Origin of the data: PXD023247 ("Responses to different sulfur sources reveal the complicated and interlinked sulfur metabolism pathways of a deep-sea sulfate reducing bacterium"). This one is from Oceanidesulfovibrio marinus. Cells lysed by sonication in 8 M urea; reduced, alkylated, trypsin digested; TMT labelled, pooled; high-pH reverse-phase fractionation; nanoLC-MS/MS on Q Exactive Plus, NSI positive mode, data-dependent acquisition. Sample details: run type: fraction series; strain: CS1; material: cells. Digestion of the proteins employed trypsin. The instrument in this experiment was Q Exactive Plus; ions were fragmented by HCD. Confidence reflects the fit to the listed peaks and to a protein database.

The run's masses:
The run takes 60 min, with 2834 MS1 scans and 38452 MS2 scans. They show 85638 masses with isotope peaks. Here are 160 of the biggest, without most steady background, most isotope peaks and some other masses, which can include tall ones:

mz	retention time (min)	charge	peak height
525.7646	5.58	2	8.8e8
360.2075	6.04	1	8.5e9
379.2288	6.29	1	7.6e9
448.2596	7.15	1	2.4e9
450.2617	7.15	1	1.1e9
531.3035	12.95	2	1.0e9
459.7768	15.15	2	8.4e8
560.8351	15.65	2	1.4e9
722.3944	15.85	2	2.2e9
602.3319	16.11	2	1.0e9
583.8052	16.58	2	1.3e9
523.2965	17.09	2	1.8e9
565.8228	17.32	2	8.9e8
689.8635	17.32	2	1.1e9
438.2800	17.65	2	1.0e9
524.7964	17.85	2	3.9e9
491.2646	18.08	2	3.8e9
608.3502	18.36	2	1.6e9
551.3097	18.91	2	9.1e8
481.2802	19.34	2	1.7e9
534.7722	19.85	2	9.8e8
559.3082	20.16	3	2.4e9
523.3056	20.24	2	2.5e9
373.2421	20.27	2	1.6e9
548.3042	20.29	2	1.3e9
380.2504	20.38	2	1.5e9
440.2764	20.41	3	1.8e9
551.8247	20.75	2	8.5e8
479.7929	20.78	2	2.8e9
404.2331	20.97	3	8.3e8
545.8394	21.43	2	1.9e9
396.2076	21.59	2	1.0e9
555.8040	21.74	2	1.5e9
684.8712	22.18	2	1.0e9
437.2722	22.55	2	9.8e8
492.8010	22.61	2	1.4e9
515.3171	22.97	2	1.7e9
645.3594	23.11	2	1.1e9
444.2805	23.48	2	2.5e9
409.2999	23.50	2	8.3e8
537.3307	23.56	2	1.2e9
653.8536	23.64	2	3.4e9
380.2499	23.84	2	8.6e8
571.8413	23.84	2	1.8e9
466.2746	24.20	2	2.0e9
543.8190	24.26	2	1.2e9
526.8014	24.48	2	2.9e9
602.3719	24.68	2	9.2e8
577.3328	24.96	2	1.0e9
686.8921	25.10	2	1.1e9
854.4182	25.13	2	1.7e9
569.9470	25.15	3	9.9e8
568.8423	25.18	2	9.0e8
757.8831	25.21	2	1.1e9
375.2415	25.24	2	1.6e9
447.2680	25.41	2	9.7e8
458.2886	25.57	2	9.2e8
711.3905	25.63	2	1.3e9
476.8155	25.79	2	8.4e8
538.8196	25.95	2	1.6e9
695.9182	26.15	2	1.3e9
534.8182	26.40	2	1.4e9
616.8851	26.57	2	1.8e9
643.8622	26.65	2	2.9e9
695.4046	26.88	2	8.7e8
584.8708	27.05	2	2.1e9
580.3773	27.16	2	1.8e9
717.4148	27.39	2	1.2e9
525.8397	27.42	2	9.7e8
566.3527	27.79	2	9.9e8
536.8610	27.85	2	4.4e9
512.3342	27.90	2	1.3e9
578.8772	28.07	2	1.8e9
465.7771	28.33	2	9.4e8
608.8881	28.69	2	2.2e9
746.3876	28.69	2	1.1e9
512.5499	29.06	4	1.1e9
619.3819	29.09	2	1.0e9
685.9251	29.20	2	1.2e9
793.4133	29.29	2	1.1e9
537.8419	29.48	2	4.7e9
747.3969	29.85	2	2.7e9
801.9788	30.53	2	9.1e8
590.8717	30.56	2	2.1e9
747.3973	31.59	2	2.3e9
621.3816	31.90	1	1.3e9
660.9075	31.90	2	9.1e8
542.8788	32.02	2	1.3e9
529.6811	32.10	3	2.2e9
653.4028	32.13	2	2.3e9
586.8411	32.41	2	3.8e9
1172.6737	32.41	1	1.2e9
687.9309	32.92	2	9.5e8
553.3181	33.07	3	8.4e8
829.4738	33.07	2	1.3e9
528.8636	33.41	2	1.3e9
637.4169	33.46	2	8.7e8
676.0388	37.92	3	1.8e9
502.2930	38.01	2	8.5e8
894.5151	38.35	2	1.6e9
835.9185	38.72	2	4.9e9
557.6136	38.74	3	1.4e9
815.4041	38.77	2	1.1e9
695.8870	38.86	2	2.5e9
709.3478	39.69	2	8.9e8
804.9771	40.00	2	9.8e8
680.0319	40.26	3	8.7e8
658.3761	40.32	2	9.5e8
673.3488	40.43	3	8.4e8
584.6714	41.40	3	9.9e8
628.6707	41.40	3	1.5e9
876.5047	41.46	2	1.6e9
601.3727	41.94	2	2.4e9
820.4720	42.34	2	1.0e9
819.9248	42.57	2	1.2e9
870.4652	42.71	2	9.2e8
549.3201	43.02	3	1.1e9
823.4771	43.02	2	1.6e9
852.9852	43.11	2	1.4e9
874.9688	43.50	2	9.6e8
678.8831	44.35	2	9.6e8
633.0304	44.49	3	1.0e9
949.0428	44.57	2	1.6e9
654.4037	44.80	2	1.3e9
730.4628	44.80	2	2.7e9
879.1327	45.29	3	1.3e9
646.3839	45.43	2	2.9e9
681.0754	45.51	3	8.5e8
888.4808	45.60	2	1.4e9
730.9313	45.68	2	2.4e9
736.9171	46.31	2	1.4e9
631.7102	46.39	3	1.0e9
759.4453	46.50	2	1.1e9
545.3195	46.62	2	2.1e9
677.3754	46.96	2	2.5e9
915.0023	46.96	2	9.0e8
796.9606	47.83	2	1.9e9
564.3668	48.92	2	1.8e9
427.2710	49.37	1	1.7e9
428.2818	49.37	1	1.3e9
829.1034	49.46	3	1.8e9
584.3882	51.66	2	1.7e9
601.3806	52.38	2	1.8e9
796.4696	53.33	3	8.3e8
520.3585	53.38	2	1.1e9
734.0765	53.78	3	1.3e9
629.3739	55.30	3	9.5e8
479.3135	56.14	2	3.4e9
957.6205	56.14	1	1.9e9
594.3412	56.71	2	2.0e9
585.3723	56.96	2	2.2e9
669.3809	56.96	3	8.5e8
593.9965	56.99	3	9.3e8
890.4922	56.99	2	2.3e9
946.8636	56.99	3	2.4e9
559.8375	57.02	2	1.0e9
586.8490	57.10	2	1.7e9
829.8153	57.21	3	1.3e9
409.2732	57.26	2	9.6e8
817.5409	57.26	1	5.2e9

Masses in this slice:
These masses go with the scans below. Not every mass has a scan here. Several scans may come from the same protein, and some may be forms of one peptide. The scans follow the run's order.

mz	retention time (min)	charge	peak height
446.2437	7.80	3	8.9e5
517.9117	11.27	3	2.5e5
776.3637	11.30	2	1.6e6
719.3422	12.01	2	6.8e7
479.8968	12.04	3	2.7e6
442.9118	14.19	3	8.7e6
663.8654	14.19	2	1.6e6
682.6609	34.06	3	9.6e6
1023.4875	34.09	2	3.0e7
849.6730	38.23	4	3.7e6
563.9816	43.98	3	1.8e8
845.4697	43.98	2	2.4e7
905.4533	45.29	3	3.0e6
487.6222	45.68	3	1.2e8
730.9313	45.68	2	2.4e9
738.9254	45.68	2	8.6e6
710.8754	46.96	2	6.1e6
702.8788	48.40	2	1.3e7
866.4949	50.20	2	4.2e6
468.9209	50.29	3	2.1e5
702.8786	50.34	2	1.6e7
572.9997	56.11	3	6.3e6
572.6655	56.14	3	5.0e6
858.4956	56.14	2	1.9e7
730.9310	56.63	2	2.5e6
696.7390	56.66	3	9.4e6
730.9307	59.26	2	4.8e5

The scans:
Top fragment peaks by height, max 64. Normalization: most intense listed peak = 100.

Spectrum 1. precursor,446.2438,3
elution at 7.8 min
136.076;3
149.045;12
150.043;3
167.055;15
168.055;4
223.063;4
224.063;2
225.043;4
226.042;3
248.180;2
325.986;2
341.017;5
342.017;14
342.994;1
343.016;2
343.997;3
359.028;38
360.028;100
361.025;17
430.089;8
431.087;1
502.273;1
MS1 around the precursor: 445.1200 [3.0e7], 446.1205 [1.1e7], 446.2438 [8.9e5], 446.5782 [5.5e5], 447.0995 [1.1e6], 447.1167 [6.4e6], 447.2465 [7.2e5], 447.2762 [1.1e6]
Assigned peaks:
- y4, 502.27
- imm. Y, 136.08
Top candidate: (tmt)-YNSLQQQAR (prob. 60%); else something else (prob. 40%)
From: Prepilin-type N-terminal cleavage/methylation domain-containing protein (DQK91_13435, A0A6P1ZF55), if the peptide is right

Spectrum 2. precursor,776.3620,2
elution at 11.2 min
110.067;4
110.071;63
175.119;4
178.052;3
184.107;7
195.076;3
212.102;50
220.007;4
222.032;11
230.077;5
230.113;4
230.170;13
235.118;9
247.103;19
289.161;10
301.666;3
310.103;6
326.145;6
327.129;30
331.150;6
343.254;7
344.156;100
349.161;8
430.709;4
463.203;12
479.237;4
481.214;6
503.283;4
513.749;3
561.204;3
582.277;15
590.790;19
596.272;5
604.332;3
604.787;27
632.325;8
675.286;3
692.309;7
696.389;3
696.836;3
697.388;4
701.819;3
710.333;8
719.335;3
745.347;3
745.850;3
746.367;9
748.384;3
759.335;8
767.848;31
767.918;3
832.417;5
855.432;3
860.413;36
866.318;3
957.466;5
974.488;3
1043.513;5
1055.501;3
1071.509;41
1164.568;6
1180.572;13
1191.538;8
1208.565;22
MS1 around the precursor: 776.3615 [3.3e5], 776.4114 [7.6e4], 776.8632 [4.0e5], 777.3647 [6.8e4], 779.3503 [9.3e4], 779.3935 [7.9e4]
Assigned peaks:
- y2 +NN, 247.10
- y3 +P, 344.16
- y4 +H, 481.21
- y6 +PN, 692.31
- b1 +(tmt)-L, 343.25
- b2 +C(cam), 503.28
- b3 +E, 632.33
- b4 +N, 746.37
- b5 +N, 860.41
- b6 +P, 957.47
- b7 +N, 1071.51
- b8 +H, 1208.57
- b8²⁺, 604.79
- b10²⁺ +PN, 710.33
- y2-NH3, 230.08
- y3-H2O, 326.15
- y3-NH3, 327.13
- y4-H2O, 463.20
- y6-NH3, 675.29
- b8-NH3, 1191.54
- b8-NH3²⁺, 596.27
- b10-NH3²⁺, 701.82
- a3, 604.33
- a5, 832.42
- a7, 1043.51
- a8, 1180.57
- precursor-NH3²⁺, 767.85
- int. NP-CO, 184.11
- int. NP, 212.10
- int. HP, 235.12
- int. PNH, 349.16
- imm. H, 110.07
- whole tag, 230.17
Top candidate: (tmt)-LC(cam)ENNPNHPNN (prob. 99%)
From: Adenylate kinase (adk, A0A6P1ZIH6)

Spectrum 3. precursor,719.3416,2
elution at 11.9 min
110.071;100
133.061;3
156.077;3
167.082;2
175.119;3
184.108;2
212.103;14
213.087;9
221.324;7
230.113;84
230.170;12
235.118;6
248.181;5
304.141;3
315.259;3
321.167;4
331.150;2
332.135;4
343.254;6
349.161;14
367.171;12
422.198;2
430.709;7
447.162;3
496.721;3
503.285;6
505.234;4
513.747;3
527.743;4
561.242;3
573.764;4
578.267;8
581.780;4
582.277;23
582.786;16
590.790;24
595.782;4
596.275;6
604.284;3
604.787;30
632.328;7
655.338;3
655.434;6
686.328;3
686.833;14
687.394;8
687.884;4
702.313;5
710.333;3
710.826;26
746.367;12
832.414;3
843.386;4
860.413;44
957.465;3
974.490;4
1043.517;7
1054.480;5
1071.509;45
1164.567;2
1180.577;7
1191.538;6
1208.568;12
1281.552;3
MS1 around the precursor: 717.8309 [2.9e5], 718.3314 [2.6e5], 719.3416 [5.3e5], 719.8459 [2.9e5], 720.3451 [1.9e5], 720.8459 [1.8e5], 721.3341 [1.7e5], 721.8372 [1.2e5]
Against scan 2, the neutral mass is about 114.04 Da lighter. The peaks in common include scan 2's b2, b3, b4, b5, b6, b7, b8 and b8²⁺. Shifted by that mass: scan 2's y2 to 133.06 (y1 here), y3 to 230.11 (y2 here), y4 to 367.17 (y3 here), y6 to 578.27 (y5 here).
Assigned peaks:
- y1 +N, 133.06
- y2 +P, 230.11
- y3 +H, 367.17
- y5 +PN, 578.27
- b1 +(tmt)-L, 343.25
- b2 +C(cam), 503.29
- b3 +E, 632.33
- b4 +N, 746.37
- b5 +N, 860.41
- b6 +P, 957.47
- b7 +N, 1071.51
- b8 +H, 1208.57
- b8²⁺, 604.79
- y2-H2O, 212.10
- y2-NH3, 213.09
- y3-H2O, 349.16
- y5-NH3, 561.24
- b5-NH3, 843.39
- b7-NH3, 1054.48
- b8-NH3, 1191.54
- b8-H2O²⁺, 595.78
- b8-NH3²⁺, 596.28
- a1, 315.26
- a5, 832.41
- a7, 1043.52
- a8, 1180.58
- precursor-H2O²⁺, 710.33
- precursor-NH3²⁺, 710.83
- int. HP, 235.12
- imm. H, 110.07
- whole tag, 230.17
Top candidate: (tmt)-LC(cam)ENNPNHPN (prob. 99%)
From: Adenylate kinase (adk, A0A6P1ZIH6)

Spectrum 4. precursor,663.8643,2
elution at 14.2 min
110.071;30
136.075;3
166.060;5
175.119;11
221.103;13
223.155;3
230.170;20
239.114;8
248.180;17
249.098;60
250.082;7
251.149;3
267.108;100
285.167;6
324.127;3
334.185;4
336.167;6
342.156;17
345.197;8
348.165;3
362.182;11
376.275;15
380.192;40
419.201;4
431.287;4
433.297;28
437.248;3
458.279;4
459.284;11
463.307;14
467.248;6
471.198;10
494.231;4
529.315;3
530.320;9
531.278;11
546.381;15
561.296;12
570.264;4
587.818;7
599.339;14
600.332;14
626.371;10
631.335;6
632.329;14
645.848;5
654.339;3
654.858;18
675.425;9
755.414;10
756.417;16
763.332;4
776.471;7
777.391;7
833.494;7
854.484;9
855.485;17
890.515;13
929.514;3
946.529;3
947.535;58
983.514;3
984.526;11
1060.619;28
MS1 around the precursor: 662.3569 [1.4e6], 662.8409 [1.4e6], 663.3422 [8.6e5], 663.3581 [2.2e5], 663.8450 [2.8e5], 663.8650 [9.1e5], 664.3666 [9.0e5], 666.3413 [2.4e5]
Assigned peaks:
- y1 +K(tmt), 376.28
- y2 +G, 433.30
- y3 +L, 546.38
- y4 +E, 675.43
- y5 +T, 776.47
- y6 +G, 833.49
- y7 +G, 890.52
- y8 +G, 947.54
- y9 +I, 1060.62
- y10²⁺ +H, 599.34
- b2 +EH, 267.11
- b3 +I, 380.19
- b5 +GG, 494.23
- y7-NH3²⁺, 437.25
- b2-H2O, 249.10
- b3-H2O, 362.18
- b4-H2O, 419.20
- b8-H2O, 763.33
- a2, 239.11
- precursor-H2O²⁺, 654.86
- int. HI-CO, 223.16
- int. HI, 251.15
- imm. H, 110.07
- whole tag, 230.17
Top candidate: EHIGGGTELGK(tmt) (prob. 99%)
From: Adenylate kinase (adk, A0A6P1ZIH6)

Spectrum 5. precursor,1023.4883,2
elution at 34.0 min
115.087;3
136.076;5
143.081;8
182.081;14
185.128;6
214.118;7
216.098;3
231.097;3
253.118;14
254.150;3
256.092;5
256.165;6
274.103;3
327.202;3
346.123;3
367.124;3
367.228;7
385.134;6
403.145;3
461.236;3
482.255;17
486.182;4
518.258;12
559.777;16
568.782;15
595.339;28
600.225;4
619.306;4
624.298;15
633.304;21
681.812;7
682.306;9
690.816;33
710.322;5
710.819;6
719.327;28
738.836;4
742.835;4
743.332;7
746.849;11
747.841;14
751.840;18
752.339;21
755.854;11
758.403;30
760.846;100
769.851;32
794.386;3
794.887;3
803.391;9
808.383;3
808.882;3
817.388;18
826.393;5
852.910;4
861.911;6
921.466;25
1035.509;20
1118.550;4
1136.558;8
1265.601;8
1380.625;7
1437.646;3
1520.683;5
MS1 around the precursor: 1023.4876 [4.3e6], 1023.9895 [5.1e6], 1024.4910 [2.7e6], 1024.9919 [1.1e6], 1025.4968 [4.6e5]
Assigned peaks:
- y1 +Y, 182.08
- y2 +A, 253.12
- b1 +(tmt)-H, 367.23
- b2 +D, 482.26
- b3 +I, 595.34
- b4 +Y, 758.40
- b5 +Y, 921.47
- b6 +N, 1035.51
- b7 +T, 1136.56
- b8 +E, 1265.60
- b8²⁺, 633.30
- b9 +D, 1380.63
- b9²⁺, 690.82
- b10 +G, 1437.65
- b10²⁺, 719.33
- b11²⁺ +T, 769.85
- b12²⁺ +L, 826.39
- b13²⁺ +A, 861.91
- b7-H2O, 1118.55
- b8-H2O²⁺, 624.30
- b9-H2O²⁺, 681.81
- b9-NH3²⁺, 682.31
- b10-H2O²⁺, 710.32
- b10-NH3²⁺, 710.82
- b11-H2O, 1520.68
- b11-H2O²⁺, 760.85
- b12-H2O²⁺, 817.39
- b13-H2O²⁺, 852.91
- int. AA-CO, 115.09
- int. AA, 143.08
- int. LA, 185.13
- int. AAA, 214.12
- int. NT, 216.10
- int. TE, 231.10
- int. DGT-H2O, 256.09
- int. LAA, 256.17
- int. DGT, 274.10
- int. LAAA, 327.20
- int. TED, 346.12
- int. TEDG, 403.15
- imm. Y, 136.08
Top candidate: (tmt)-HDIYYNTEDGTLAAAY (prob. 99%)
From: Adenylate kinase (adk, A0A6P1ZIH6)

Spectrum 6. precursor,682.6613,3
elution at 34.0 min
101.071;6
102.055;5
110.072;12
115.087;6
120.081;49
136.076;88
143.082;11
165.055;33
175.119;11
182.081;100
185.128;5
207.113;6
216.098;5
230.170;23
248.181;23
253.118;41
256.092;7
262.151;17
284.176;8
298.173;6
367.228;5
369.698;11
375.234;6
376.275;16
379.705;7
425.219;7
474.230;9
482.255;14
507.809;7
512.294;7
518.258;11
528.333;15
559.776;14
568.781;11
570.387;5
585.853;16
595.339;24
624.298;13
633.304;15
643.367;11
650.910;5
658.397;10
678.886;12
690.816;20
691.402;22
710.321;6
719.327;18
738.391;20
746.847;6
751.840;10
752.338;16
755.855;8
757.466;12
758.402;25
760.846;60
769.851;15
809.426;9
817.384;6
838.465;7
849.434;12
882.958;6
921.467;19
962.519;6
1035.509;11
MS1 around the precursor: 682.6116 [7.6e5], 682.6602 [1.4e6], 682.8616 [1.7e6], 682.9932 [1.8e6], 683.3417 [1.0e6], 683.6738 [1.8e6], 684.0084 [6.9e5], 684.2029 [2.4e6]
The same neutral mass as scan 5, in a different charge state and at about the same time. Recurring here: scan 5's b5, b6, b8²⁺, b9²⁺, b10²⁺, b11²⁺, y1 and y2.
Assigned peaks:
- y1 +Y, 182.08
- y2 +A, 253.12
- b1 +(tmt)-H, 367.23
- b2 +D, 482.26
- b3 +I, 595.34
- b3²⁺, 298.17
- b4 +Y, 758.40
- b4²⁺, 379.71
- b5 +Y, 921.47
- b6 +N, 1035.51
- b6²⁺, 518.26
- b7²⁺ +T, 568.78
- b8²⁺ +E, 633.30
- b9²⁺ +D, 690.82
- b10²⁺ +G, 719.33
- b11²⁺ +T, 769.85
- b7-H2O²⁺, 559.78
- b8-H2O²⁺, 624.30
- b10-H2O²⁺, 710.32
- b11-H2O²⁺, 760.85
- b12-H2O²⁺, 817.38
- int. AA-CO, 115.09
- int. AA, 143.08
- int. LA, 185.13
- int. NT, 216.10
- imm. E, 102.06
- imm. H, 110.07
- imm. Y, 136.08
- whole tag, 230.17
Top candidate: (tmt)-HDIYYNTEDGTLAAAY (prob. 99%)
From: Adenylate kinase (adk, A0A6P1ZIH6)

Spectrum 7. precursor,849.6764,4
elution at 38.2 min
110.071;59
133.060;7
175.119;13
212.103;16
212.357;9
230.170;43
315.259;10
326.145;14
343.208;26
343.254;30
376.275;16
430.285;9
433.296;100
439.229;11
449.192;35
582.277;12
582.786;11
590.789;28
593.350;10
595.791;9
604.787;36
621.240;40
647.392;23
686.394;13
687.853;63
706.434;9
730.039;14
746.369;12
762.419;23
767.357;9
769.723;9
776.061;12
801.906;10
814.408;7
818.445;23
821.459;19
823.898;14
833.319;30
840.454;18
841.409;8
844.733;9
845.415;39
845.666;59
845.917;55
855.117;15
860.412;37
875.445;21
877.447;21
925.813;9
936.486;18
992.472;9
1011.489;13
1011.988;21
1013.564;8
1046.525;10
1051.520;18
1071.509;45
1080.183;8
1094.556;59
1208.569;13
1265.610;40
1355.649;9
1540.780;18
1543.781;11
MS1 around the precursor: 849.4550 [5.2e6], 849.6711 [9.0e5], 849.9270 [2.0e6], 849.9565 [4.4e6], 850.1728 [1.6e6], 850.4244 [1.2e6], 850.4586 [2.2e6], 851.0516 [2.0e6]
Compared with scan 2, this peptide measures about 1843.97 Da heavier. Recurring here: that scan's b1, b4, b5, b7, b8 and b8²⁺.
Assigned peaks:
- y1 +R, 175.12
- y3 +NC(cam), 449.19
- y5 +GD, 621.24
- y7 +PD, 833.32
- y8²⁺ +K(tmt), 595.79
- y10²⁺ +AI, 687.85
- y12²⁺ +ID, 801.91
- y13²⁺ +F, 875.45
- y17²⁺, 1094.56
- y17³⁺, 730.04
- b1 +(tmt)-L, 343.25
- b4 +C(cam)EN, 746.37
- b5 +N, 860.41
- b7 +PN, 1071.51
- b8 +H, 1208.57
- b8²⁺, 604.79
- b11²⁺ +PNN, 767.36
- b12²⁺ +I, 823.90
- b15²⁺ +FID, 1011.49
- b18³⁺ +AIK(tmt), 855.12
- b20³⁺ +PD, 925.81
- a1, 315.26
- precursor-NH3⁴⁺, 845.42
- int. NP, 212.10
- int. NNP, 326.15
- int. PNNI, 439.23
- imm. H, 110.07
- whole tag, 230.17
- precursor-NH3⁴⁺ 13C, 845.67
- precursor-NH3⁴⁺ 13C2, 845.92
- b15²⁺ 13C, 1011.99
Top candidate: (tmt)-LC(cam)ENNPNHPNNIFIDAIK(tmt)PDGDNC(cam)R (prob. 99%)
From: Adenylate kinase (adk, A0A6P1ZIH6)

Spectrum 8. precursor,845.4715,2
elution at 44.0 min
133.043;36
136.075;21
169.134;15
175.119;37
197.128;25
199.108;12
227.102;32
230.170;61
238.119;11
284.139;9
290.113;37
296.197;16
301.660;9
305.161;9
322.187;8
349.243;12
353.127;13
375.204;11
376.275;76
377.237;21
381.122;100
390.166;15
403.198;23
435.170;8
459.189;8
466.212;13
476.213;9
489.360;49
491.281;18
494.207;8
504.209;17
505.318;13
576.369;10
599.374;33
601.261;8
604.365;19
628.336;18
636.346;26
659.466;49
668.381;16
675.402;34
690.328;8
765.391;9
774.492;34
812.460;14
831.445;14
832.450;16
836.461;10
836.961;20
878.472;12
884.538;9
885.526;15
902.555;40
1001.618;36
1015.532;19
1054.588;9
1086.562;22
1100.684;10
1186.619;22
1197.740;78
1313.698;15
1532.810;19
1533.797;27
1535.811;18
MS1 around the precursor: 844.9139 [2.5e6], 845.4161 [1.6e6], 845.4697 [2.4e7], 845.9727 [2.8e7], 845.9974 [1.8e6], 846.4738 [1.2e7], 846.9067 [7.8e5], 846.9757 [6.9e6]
Assigned peaks:
- y1 +R, 175.12
- y2 +F, 322.19
- y6, 636.35
- y7 +E, 765.39
- y8 +I, 878.47
- y9 +H, 1015.53
- y10 +A, 1086.56
- y12 +NL, 1313.70
- b1 +(tmt)-F, 377.24
- b2 +N, 491.28
- b3 +L, 604.37
- b4 +A, 675.40
- b5 +H, 812.46
- b7 +IE, 1054.59
- b10²⁺ +SGG, 628.34
- y2-NH3, 305.16
- a1, 349.24
- a3, 576.37
- precursor-H2O²⁺, 836.46
- precursor-NH3²⁺, 836.96
- int. GGIF, 375.20
- whole tag, 230.17
Top candidate: (tmt)-FNLAHIESGGIFR (prob. 99%)
From: Adenylate kinase (adk, A0A6P1ZIH6)

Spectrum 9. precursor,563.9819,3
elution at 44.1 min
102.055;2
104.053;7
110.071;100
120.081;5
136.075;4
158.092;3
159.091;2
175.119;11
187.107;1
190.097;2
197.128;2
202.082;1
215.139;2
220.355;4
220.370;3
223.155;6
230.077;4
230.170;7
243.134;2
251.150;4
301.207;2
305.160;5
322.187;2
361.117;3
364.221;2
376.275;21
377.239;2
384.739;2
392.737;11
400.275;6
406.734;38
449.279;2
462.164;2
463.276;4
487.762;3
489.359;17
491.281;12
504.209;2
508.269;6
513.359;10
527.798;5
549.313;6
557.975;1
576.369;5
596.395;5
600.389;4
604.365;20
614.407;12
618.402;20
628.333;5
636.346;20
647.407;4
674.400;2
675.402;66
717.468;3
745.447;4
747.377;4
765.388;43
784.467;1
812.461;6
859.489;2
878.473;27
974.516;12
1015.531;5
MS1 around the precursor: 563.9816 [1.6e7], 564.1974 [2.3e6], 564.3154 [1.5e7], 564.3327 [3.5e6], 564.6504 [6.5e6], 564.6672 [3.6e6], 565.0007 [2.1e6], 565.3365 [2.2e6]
The same neutral mass as scan 8, in a different charge state and at about the same time. The peaks in common include that scan's b5, b10²⁺, y1, y2, y6, y7, y8 and y9.
Assigned peaks:
- y1 +R, 175.12
- y2 +F, 322.19
- y5 +GGI, 549.31
- y6 +S, 636.35
- y7 +E, 765.39
- y8 +I, 878.47
- y9 +H, 1015.53
- y9²⁺, 508.27
- b1 +(tmt)-F, 377.24
- b2 +N, 491.28
- b3 +L, 604.37
- b4 +A, 675.40
- b5 +H, 812.46
- b5²⁺, 406.73
- b6²⁺ +I, 463.28
- b7²⁺ +E, 527.80
- b10²⁺ +SGG, 628.33
- y1-NH3, 158.09
- y2-NH3, 305.16
- y7-H2O, 747.38
- a3, 576.37
- a4, 647.41
- a5, 784.47
- precursor-H2O³⁺, 557.98
- int. SGG, 202.08
- int. IE-CO, 215.14
- int. HI-CO, 223.16
- int. IE, 243.13
- int. HI, 251.15
- imm. E, 102.06
- imm. H, 110.07
- imm. F, 120.08
- whole tag, 230.17
Top candidate: (tmt)-FNLAHIESGGIFR (prob. 99%)
From: Adenylate kinase (adk, A0A6P1ZIH6)
Likely also present: (tmt)-AVLTMNDVELK(tmt), 3+, precursor 564.33. Ions: y1 376.28, b2 400.28, y2 489.36, b3 513.36, b4 614.41, y3 618.40, y4 717.47, b5 745.45, b6 859.49, b7 974.52

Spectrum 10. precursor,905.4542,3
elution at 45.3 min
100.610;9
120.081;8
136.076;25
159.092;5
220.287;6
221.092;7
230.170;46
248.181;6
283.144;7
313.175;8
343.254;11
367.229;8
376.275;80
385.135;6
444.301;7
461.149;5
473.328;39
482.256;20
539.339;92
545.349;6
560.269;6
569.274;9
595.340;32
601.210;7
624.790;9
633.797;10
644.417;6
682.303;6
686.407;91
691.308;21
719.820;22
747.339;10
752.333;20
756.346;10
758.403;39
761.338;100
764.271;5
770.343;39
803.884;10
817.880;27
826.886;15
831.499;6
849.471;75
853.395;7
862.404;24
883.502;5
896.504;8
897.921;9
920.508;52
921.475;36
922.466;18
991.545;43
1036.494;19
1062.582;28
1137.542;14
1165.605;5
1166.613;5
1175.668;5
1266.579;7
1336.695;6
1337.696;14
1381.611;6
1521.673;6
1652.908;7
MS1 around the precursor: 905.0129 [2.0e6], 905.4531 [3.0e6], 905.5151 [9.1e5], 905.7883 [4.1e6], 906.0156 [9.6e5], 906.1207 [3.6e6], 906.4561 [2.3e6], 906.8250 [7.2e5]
Against scan 6, this peptide measures about 668.38 Da heavier. The peaks in common include scan 6's b1, b2, b3, b4 and b5.
Assigned peaks:
- y1 +K(tmt), 376.28
- y2 +Y, 539.34
- y3 +F, 686.41
- y4 +Y, 849.47
- y5 +A, 920.51
- y6 +A, 991.55
- y7 +A, 1062.58
- y8 +L, 1175.67
- b1 +(tmt)-H, 367.23
- b2 +D, 482.26
- b3 +I, 595.34
- b4 +Y, 758.40
- b5 +Y, 921.48
- b6 +N(deam), 1036.49
- b7 +T, 1137.54
- b7²⁺, 569.27
- b8 +E, 1266.58
- b8²⁺, 633.80
- b9 +D, 1381.61
- b9²⁺, 691.31
- b10²⁺ +G, 719.82
- b11²⁺ +T, 770.34
- b12²⁺ +L, 826.89
- b13²⁺ +A, 862.40
- b14²⁺ +A, 897.92
- b7-H2O²⁺, 560.27
- b8-H2O²⁺, 624.79
- b9-H2O²⁺, 682.30
- b11-H2O, 1521.67
- b11-H2O²⁺, 761.34
- b12-H2O²⁺, 817.88
- b13-H2O²⁺, 853.40
- int. N(deam)TED, 461.15
- imm. F, 120.08
- imm. Y, 136.08
- whole tag, 230.17
Top candidate: (tmt)-HDIYYN(deam)TEDGTLAAAYFYK(tmt) (prob. 95%)
From: Adenylate kinase (adk, A0A6P1ZIH6)

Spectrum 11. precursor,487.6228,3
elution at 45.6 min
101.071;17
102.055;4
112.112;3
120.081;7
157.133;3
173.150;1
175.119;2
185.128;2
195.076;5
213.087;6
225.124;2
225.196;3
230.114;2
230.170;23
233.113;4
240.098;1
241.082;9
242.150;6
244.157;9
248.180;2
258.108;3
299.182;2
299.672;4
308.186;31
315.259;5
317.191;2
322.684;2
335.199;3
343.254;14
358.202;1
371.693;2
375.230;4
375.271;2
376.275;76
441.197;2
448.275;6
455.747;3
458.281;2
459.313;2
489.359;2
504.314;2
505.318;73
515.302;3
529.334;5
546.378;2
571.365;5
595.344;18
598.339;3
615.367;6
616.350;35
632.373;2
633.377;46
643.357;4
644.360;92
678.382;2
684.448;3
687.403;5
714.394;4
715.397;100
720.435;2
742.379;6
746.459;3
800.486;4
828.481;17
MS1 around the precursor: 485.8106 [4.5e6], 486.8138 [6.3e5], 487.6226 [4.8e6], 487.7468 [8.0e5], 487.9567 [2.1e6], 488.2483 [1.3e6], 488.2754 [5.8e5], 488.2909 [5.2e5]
Assigned peaks:
- y1 +K(tmt), 376.28
- y2 +E, 505.32
- y3 +Q, 633.38
- y3²⁺, 317.19
- y4 +L, 746.46
- b1 +(tmt)-L, 343.25
- b2 +W, 529.33
- b3 +D, 644.36
- b4 +A, 715.40
- b5 +L, 828.48
- y2-H2O²⁺, 244.16
- y3-H2O, 615.37
- y3-NH3, 616.35
- y3-H2O²⁺, 308.19
- a1, 315.26
- a4, 687.40
- a5, 800.49
- int. AL-CO, 157.13
- int. AL, 185.13
- int. QE-CO, 230.11
- int. QE-H2O, 240.10
- int. LQ, 242.15
- int. QE, 258.11
- imm. Q, 101.07
- imm. E, 102.06
- whole tag, 230.17
Top candidate: (tmt)-LWDALQEK(tmt) (prob. 99%)
From: Adenylate kinase (adk, A0A6P1ZIH6)

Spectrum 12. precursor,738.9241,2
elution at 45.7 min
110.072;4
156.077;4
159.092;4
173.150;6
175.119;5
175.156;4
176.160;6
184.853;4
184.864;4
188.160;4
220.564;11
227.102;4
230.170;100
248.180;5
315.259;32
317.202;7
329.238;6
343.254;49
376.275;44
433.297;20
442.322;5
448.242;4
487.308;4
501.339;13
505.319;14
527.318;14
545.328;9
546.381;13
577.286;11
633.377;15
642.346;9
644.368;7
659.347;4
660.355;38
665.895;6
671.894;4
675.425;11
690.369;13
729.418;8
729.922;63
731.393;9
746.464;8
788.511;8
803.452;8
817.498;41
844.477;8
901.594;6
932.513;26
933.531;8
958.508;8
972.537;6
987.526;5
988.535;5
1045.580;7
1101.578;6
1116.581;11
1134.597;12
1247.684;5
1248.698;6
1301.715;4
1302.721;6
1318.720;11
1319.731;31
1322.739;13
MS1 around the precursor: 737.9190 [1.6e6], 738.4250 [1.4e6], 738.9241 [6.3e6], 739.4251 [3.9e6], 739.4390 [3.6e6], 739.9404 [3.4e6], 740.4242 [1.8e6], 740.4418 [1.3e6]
Relative to scan 11, the neutral mass is about 15.99 Da heavier. Shared peaks include that scan's b1, y1, y2, y3 and y4. Moved by the same mass: that scan's b2 to 545.33, b3 to 660.36, b4 to 731.39, b5 to 844.48.
Assigned peaks:
- y1 +K(tmt), 376.28
- y2 +E, 505.32
- y3 +Q, 633.38
- y4 +L, 746.46
- y5 +A, 817.50
- y7 +W(ox)D, 1134.60
- b1 +(tmt)-L, 343.25
- b2 +W(ox), 545.33
- b3 +D, 660.36
- b4 +A, 731.39
- b5 +L, 844.48
- b6 +Q, 972.54
- b7 +E, 1101.58
- y2-H2O, 487.31
- y7-H2O, 1116.58
- b2-H2O, 527.32
- b3-H2O, 642.35
- a1, 315.26
- precursor-H2O²⁺, 729.92
- imm. W, 159.09
- whole tag, 230.17
Top candidate: (tmt)-LW(ox)DALQEK(tmt) (prob. 90%)
From: Adenylate kinase (adk, A0A6P1ZIH6)

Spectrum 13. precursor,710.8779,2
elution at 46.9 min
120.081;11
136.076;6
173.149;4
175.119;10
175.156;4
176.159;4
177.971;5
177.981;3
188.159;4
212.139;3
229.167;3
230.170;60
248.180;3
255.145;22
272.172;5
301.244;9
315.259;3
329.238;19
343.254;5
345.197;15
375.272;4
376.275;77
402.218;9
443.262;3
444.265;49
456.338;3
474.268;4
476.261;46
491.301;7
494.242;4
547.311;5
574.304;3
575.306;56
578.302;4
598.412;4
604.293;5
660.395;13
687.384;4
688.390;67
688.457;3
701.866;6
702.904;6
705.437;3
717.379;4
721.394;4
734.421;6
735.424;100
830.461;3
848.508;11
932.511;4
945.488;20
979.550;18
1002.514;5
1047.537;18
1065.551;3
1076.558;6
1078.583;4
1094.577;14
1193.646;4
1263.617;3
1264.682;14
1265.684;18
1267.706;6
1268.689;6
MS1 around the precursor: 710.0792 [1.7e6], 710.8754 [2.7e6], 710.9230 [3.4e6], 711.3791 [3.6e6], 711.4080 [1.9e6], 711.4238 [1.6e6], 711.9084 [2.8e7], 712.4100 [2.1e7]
Assigned peaks:
- y1 +R, 175.12
- y2 +P, 272.17
- y4 +GF, 476.26
- y9, 1076.56
- b1 +(tmt)-D, 345.20
- b2 +G, 402.22
- b3 +W(ox), 604.29
- b4 +L, 717.38
- b5 +L, 830.46
- b6 +D, 945.49
- b7 +G, 1002.51
- y2-NH3, 255.15
- precursor-H2O²⁺, 701.87
- imm. F, 120.08
- whole tag, 230.17
Top candidate: (tmt)-DGW(ox)LLDGFPR (prob. 75%); else something else (prob. 25%)
From: Adenylate kinase (adk, A0A6P1ZIH6), if the peptide is right

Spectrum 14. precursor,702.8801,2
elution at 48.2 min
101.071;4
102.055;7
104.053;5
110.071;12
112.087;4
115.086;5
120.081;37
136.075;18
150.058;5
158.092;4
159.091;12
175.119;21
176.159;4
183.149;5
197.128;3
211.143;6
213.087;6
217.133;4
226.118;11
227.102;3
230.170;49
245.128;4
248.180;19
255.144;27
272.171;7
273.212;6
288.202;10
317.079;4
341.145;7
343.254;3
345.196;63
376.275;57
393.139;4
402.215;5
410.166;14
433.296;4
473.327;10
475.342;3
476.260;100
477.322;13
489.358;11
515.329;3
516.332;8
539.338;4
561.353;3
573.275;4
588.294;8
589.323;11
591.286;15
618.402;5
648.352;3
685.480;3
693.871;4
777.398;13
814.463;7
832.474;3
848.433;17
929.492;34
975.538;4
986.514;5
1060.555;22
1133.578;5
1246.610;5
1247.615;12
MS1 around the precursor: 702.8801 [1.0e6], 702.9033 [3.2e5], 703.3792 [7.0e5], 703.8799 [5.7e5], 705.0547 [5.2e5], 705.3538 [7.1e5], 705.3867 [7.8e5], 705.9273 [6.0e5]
Assigned peaks:
- y1 +R, 175.12
- y2 +P, 272.17
- y4 +GF, 476.26
- y5 +D, 591.29
- y9, 1060.56
- b1 +(tmt)-D, 345.20
- b2 +G, 402.22
- b3 +W, 588.29
- b5 +LL, 814.46
- b6 +D, 929.49
- b7 +G, 986.51
- b8 +F, 1133.58
- y1-NH3, 158.09
- y2-NH3, 255.14
- y5-H2O, 573.28
- precursor-H2O²⁺, 693.87
- int. FP-CO, 217.13
- int. FP, 245.13
- imm. R-NH3, 112.09
- imm. F, 120.08
- imm. W, 159.09
- whole tag, 230.17
Top candidate: (tmt)-DGWLLDGFPR (prob. 99%)
From: Adenylate kinase (adk, A0A6P1ZIH6)

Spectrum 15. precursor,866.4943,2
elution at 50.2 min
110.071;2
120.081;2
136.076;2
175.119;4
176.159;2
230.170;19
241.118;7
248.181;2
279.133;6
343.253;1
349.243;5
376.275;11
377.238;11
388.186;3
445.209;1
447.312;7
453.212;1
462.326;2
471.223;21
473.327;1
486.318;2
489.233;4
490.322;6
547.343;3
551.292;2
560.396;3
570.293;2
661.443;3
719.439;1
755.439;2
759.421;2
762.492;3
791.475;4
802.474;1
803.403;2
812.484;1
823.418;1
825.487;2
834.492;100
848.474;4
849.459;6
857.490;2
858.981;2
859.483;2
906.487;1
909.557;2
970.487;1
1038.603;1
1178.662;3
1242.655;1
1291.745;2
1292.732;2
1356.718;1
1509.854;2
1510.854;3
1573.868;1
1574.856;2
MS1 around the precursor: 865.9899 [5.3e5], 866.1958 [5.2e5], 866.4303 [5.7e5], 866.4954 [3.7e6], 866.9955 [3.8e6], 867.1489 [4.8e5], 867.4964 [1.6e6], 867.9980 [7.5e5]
Assigned peaks:
- y1 +K(tmt), 376.28
- y2 +A, 447.31
- y3 +L, 560.40
- y4 +T, 661.44
- y5 +T, 762.49
- y6 +F, 909.56
- y7 +E, 1038.60
- y9 +GM(ox), 1242.66
- b1 +(tmt)-F, 377.24
- b2 +L, 490.32
- b3 +G, 547.34
- b5 +M(ox)E, 823.42
- b6 +F, 970.49
- y9-CH4SO, 1178.66
- y10-CH4SO, 1291.75
- b5-CH4SO, 759.42
- b6-CH4SO, 906.49
- a1, 349.24
- a2, 462.33
- precursor-CH4SO²⁺, 834.49
- precursor-H2O²⁺, 857.49
- imm. F, 120.08
- whole tag, 230.17
Top candidate: (tmt)-FLGM(ox)EFTTLAK(tmt) (prob. 99%)
From: Pyruvate ferredoxin oxidoreductase (E8L03_02030, A0ABX6NDV6)

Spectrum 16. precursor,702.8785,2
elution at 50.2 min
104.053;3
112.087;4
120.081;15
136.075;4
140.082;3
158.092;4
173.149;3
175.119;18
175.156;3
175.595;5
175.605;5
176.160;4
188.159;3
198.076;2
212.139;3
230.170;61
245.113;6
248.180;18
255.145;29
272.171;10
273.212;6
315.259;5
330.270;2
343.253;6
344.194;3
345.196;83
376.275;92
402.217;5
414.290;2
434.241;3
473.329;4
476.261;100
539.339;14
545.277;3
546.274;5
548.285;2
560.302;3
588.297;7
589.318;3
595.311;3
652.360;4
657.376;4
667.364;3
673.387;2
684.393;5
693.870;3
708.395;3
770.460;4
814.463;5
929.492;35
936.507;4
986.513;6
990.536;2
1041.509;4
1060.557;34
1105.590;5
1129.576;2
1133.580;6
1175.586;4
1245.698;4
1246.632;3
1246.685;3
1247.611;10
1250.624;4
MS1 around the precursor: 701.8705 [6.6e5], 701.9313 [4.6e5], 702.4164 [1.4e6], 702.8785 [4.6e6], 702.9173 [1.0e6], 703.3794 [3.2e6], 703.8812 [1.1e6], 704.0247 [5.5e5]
The same precursor as scan 14, but 2 min later. Recurring here: scan 14's b5, b6, b7, b8, y1, y2, y4 and y9.
Assigned peaks:
- y1 +R, 175.12
- y2 +P, 272.17
- y4 +GF, 476.26
- y9, 1060.56
- b1 +(tmt)-D, 345.20
- b2 +G, 402.22
- b3 +W, 588.30
- b5 +LL, 814.46
- b6 +D, 929.49
- b7 +G, 986.51
- b8 +F, 1133.58
- y1-NH3, 158.09
- y2-NH3, 255.15
- a3, 560.30
- a8, 1105.59
- precursor-H2O²⁺, 693.87
- imm. R-NH3, 112.09
- imm. F, 120.08
- whole tag, 230.17
Top candidate: (tmt)-DGWLLDGFPR (prob. 99%)
From: Adenylate kinase (adk, A0A6P1ZIH6)

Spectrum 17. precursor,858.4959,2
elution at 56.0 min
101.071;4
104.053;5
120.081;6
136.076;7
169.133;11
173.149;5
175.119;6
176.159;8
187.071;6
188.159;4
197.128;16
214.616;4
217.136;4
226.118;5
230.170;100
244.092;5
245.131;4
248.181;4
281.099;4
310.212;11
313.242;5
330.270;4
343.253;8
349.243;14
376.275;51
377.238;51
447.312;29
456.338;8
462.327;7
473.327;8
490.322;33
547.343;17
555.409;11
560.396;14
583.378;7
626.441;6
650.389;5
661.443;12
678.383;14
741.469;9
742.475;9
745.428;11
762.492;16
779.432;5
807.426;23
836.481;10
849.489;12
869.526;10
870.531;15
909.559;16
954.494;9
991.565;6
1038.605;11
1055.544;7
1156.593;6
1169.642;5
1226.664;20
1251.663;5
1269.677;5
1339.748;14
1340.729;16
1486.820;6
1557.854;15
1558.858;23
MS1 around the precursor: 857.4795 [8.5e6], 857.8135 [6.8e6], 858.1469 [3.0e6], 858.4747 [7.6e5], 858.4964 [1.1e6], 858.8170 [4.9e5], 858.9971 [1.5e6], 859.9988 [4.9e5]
Compared with scan 15, this peptide measures about 16.00 Da lighter. The peaks in common include scan 15's b3, y1, y2, y3, y4, y5, y6 and y7. Shifted by that mass: that scan's b5 to 807.43, b6 to 954.49, y9 to 1226.66.
Assigned peaks:
- y1 +K(tmt), 376.28
- y2 +A, 447.31
- y3 +L, 560.40
- y4 +T, 661.44
- y5 +T, 762.49
- y6 +F, 909.56
- y7 +E, 1038.61
- y8 +M, 1169.64
- y9 +G, 1226.66
- y10 +L, 1339.75
- b1 +(tmt)-F, 377.24
- b2 +L, 490.32
- b3 +G, 547.34
- b4 +M, 678.38
- b5 +E, 807.43
- b6 +F, 954.49
- b7 +T, 1055.54
- b8 +T, 1156.59
- b9 +L, 1269.68
- b9-H2O, 1251.66
- a1, 349.24
- a2, 462.33
- a4, 650.39
- a5, 779.43
- precursor-H2O²⁺, 849.49
- imm. M, 104.05
- imm. F, 120.08
- whole tag, 230.17
Top candidate: (tmt)-FLGMEFTTLAK(tmt) (prob. 99%)
From: Pyruvate ferredoxin oxidoreductase (E8L03_02030, A0ABX6NDV6)

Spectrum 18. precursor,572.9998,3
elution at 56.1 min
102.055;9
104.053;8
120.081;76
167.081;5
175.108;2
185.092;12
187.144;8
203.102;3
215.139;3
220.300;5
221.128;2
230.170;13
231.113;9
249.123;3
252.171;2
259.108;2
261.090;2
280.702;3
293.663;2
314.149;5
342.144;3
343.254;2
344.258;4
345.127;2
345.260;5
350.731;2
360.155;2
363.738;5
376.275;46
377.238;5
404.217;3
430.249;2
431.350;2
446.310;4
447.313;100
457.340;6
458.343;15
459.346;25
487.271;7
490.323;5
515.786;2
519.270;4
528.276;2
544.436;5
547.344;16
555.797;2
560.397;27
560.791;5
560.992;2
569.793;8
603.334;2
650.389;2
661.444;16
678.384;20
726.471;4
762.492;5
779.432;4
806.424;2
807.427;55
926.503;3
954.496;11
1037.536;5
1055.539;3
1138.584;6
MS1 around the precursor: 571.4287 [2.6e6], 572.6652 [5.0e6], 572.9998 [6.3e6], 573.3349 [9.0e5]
Assigned peaks:
- y1 +K(tmt), 376.28
- y2 +A, 447.31
- y3 +L, 560.40
- y3²⁺, 280.70
- y4 +T, 661.44
- y5 +T, 762.49
- b1 +(tmt)-F, 377.24
- b2 +L, 490.32
- b3 +G, 547.34
- b4 +M, 678.38
- b5 +E, 807.43
- b6 +F, 954.50
- b7 +T, 1055.54
- b7-H2O, 1037.54
- b8-H2O, 1138.58
- a4, 650.39
- a5, 779.43
- a6, 926.50
- int. TT-CO, 175.11
- int. TT-H2O, 185.09
- int. TL-CO, 187.14
- int. TT, 203.10
- int. TL, 215.14
- int. FT-CO, 221.13
- int. FT-H2O, 231.11
- int. FT, 249.12
- int. ME, 261.09
- imm. E, 102.06
- imm. M, 104.05
- imm. F, 120.08
- whole tag, 230.17
Top candidate: (tmt)-FLGMEFTTLAK(tmt) picked at isotope +1 (prob. 99%)
From: Pyruvate ferredoxin oxidoreductase (E8L03_02030, A0ABX6NDV6)

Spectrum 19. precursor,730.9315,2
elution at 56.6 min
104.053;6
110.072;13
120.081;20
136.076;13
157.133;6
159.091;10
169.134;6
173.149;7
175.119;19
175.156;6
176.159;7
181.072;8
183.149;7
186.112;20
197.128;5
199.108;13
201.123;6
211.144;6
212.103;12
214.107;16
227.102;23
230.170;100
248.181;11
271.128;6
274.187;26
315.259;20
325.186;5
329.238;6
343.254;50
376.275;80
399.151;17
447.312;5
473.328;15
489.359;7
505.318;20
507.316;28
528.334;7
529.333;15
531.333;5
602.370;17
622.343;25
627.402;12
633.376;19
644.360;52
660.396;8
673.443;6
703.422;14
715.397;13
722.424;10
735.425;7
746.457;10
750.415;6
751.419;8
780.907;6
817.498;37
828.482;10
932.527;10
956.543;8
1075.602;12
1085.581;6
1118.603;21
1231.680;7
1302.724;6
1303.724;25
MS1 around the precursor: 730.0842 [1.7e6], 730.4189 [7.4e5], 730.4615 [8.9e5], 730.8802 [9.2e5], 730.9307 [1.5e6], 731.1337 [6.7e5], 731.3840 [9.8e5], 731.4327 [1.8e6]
The same neutral mass as scan 11, in a different charge state, but 11 min later. Recurring here: that scan's b2, b3, b4, b5, y1, y2, y3 and y4.
Assigned peaks:
- y1 +K(tmt), 376.28
- y2 +E, 505.32
- y3 +Q, 633.38
- y4 +L, 746.46
- y5 +A, 817.50
- y6 +D, 932.53
- y7 +W, 1118.60
- b1 +(tmt)-L, 343.25
- b2 +W, 529.33
- b3 +D, 644.36
- b4 +A, 715.40
- b5 +L, 828.48
- b6 +Q, 956.54
- b7 +E, 1085.58
- a1, 315.26
- imm. W, 159.09
- whole tag, 230.17
Top candidate: (tmt)-LWDALQEK(tmt) (prob. 99%)
From: Adenylate kinase (adk, A0A6P1ZIH6)

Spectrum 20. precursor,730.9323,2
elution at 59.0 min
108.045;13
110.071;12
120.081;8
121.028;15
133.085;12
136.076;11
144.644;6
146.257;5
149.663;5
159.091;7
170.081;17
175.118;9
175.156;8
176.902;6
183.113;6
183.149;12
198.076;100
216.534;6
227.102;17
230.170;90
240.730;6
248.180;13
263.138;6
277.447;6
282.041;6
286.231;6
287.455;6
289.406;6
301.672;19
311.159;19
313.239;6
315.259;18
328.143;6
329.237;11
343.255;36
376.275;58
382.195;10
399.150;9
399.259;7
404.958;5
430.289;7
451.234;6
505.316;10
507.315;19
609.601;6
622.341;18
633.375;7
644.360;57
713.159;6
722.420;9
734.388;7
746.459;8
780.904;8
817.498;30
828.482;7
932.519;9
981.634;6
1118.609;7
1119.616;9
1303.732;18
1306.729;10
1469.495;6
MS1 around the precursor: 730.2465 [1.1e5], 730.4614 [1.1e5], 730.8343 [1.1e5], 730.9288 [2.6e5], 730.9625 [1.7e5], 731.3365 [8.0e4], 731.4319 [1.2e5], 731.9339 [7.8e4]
Same precursor as scan 19, but 2 min later. Recurring here: scan 19's b5, y1, y2, y3, y4, y5, y6 and y7.
Assigned peaks:
- y1 +K(tmt), 376.28
- y2 +E, 505.32
- y3 +Q, 633.38
- y4 +L, 746.46
- y5 +A, 817.50
- y6 +D, 932.52
- y7 +W, 1118.61
- b1 +(tmt)-L, 343.26
- b3 +WD, 644.36
- b5 +AL, 828.48
- a1, 315.26
- precursor-NH3²⁺, 722.42
- imm. W, 159.09
- whole tag, 230.17
- y7 13C, 1119.62
Top candidate: (tmt)-LWDALQEK(tmt) (prob. 99%)
From: Adenylate kinase (adk, A0A6P1ZIH6)

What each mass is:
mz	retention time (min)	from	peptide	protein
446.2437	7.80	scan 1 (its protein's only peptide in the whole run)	(tmt)-YNSLQQQAR (uncertain)	Prepilin-type N-terminal cleavage/methylation domain-containing protein (A0A6P1ZF55), if the peptide is right (rests on one peptide)
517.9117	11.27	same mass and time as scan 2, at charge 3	(tmt)-LC(cam)ENNPNHPNN	adk
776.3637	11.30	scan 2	(tmt)-LC(cam)ENNPNHPNN	adk
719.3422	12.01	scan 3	(tmt)-LC(cam)ENNPNHPN	adk
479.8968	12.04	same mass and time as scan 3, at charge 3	(tmt)-LC(cam)ENNPNHPN	adk
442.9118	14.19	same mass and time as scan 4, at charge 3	EHIGGGTELGK(tmt)	adk
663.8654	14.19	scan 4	EHIGGGTELGK(tmt)	adk
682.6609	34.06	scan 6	(tmt)-HDIYYNTEDGTLAAAY	adk
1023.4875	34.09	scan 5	(tmt)-HDIYYNTEDGTLAAAY	adk
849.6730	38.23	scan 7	(tmt)-LC(cam)ENNPNHPNNIFIDAIK(tmt)PDGDNC(cam)R	adk
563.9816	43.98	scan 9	(tmt)-FNLAHIESGGIFR	adk
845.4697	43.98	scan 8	(tmt)-FNLAHIESGGIFR	adk
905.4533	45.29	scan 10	(tmt)-HDIYYN(deam)TEDGTLAAAYFYK(tmt)	adk
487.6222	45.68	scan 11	(tmt)-LWDALQEK(tmt)	adk
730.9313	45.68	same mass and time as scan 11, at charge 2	(tmt)-LWDALQEK(tmt)	adk
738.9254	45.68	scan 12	(tmt)-LW(ox)DALQEK(tmt)	adk
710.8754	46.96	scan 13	(tmt)-DGW(ox)LLDGFPR (uncertain)	adk, if the peptide is right
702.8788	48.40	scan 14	(tmt)-DGWLLDGFPR	adk
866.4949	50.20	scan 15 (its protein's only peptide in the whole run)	(tmt)-FLGM(ox)EFTTLAK(tmt)	Pyruvate ferredoxin oxidoreductase (A0ABX6NDV6) (rests on one peptide)
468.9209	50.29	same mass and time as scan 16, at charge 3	(tmt)-DGWLLDGFPR	adk
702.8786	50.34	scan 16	(tmt)-DGWLLDGFPR	adk
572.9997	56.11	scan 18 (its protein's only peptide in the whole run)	(tmt)-FLGMEFTTLAK(tmt) picked at isotope +1	Pyruvate ferredoxin oxidoreductase (A0ABX6NDV6) (rests on one peptide)
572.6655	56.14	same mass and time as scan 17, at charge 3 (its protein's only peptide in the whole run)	(tmt)-FLGMEFTTLAK(tmt)	Pyruvate ferredoxin oxidoreductase (A0ABX6NDV6) (rests on one peptide)
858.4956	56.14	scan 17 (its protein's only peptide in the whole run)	(tmt)-FLGMEFTTLAK(tmt)	Pyruvate ferredoxin oxidoreductase (A0ABX6NDV6) (rests on one peptide)
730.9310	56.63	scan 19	(tmt)-LWDALQEK(tmt)	adk
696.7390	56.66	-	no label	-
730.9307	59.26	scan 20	(tmt)-LWDALQEK(tmt)	adk

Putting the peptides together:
- Scans 2, 3, 4, 5, 6, 7, 8, 9, 10, 11, 12, 14, 16, 19 and 20: 9 peptides of Adenylate kinase (adk, A0A6P1ZIH6). These scans cover residues 24-47, 78-87, 95-102, 128-152 and 174-192 of its 223 residues. Scan 13 may belong here too.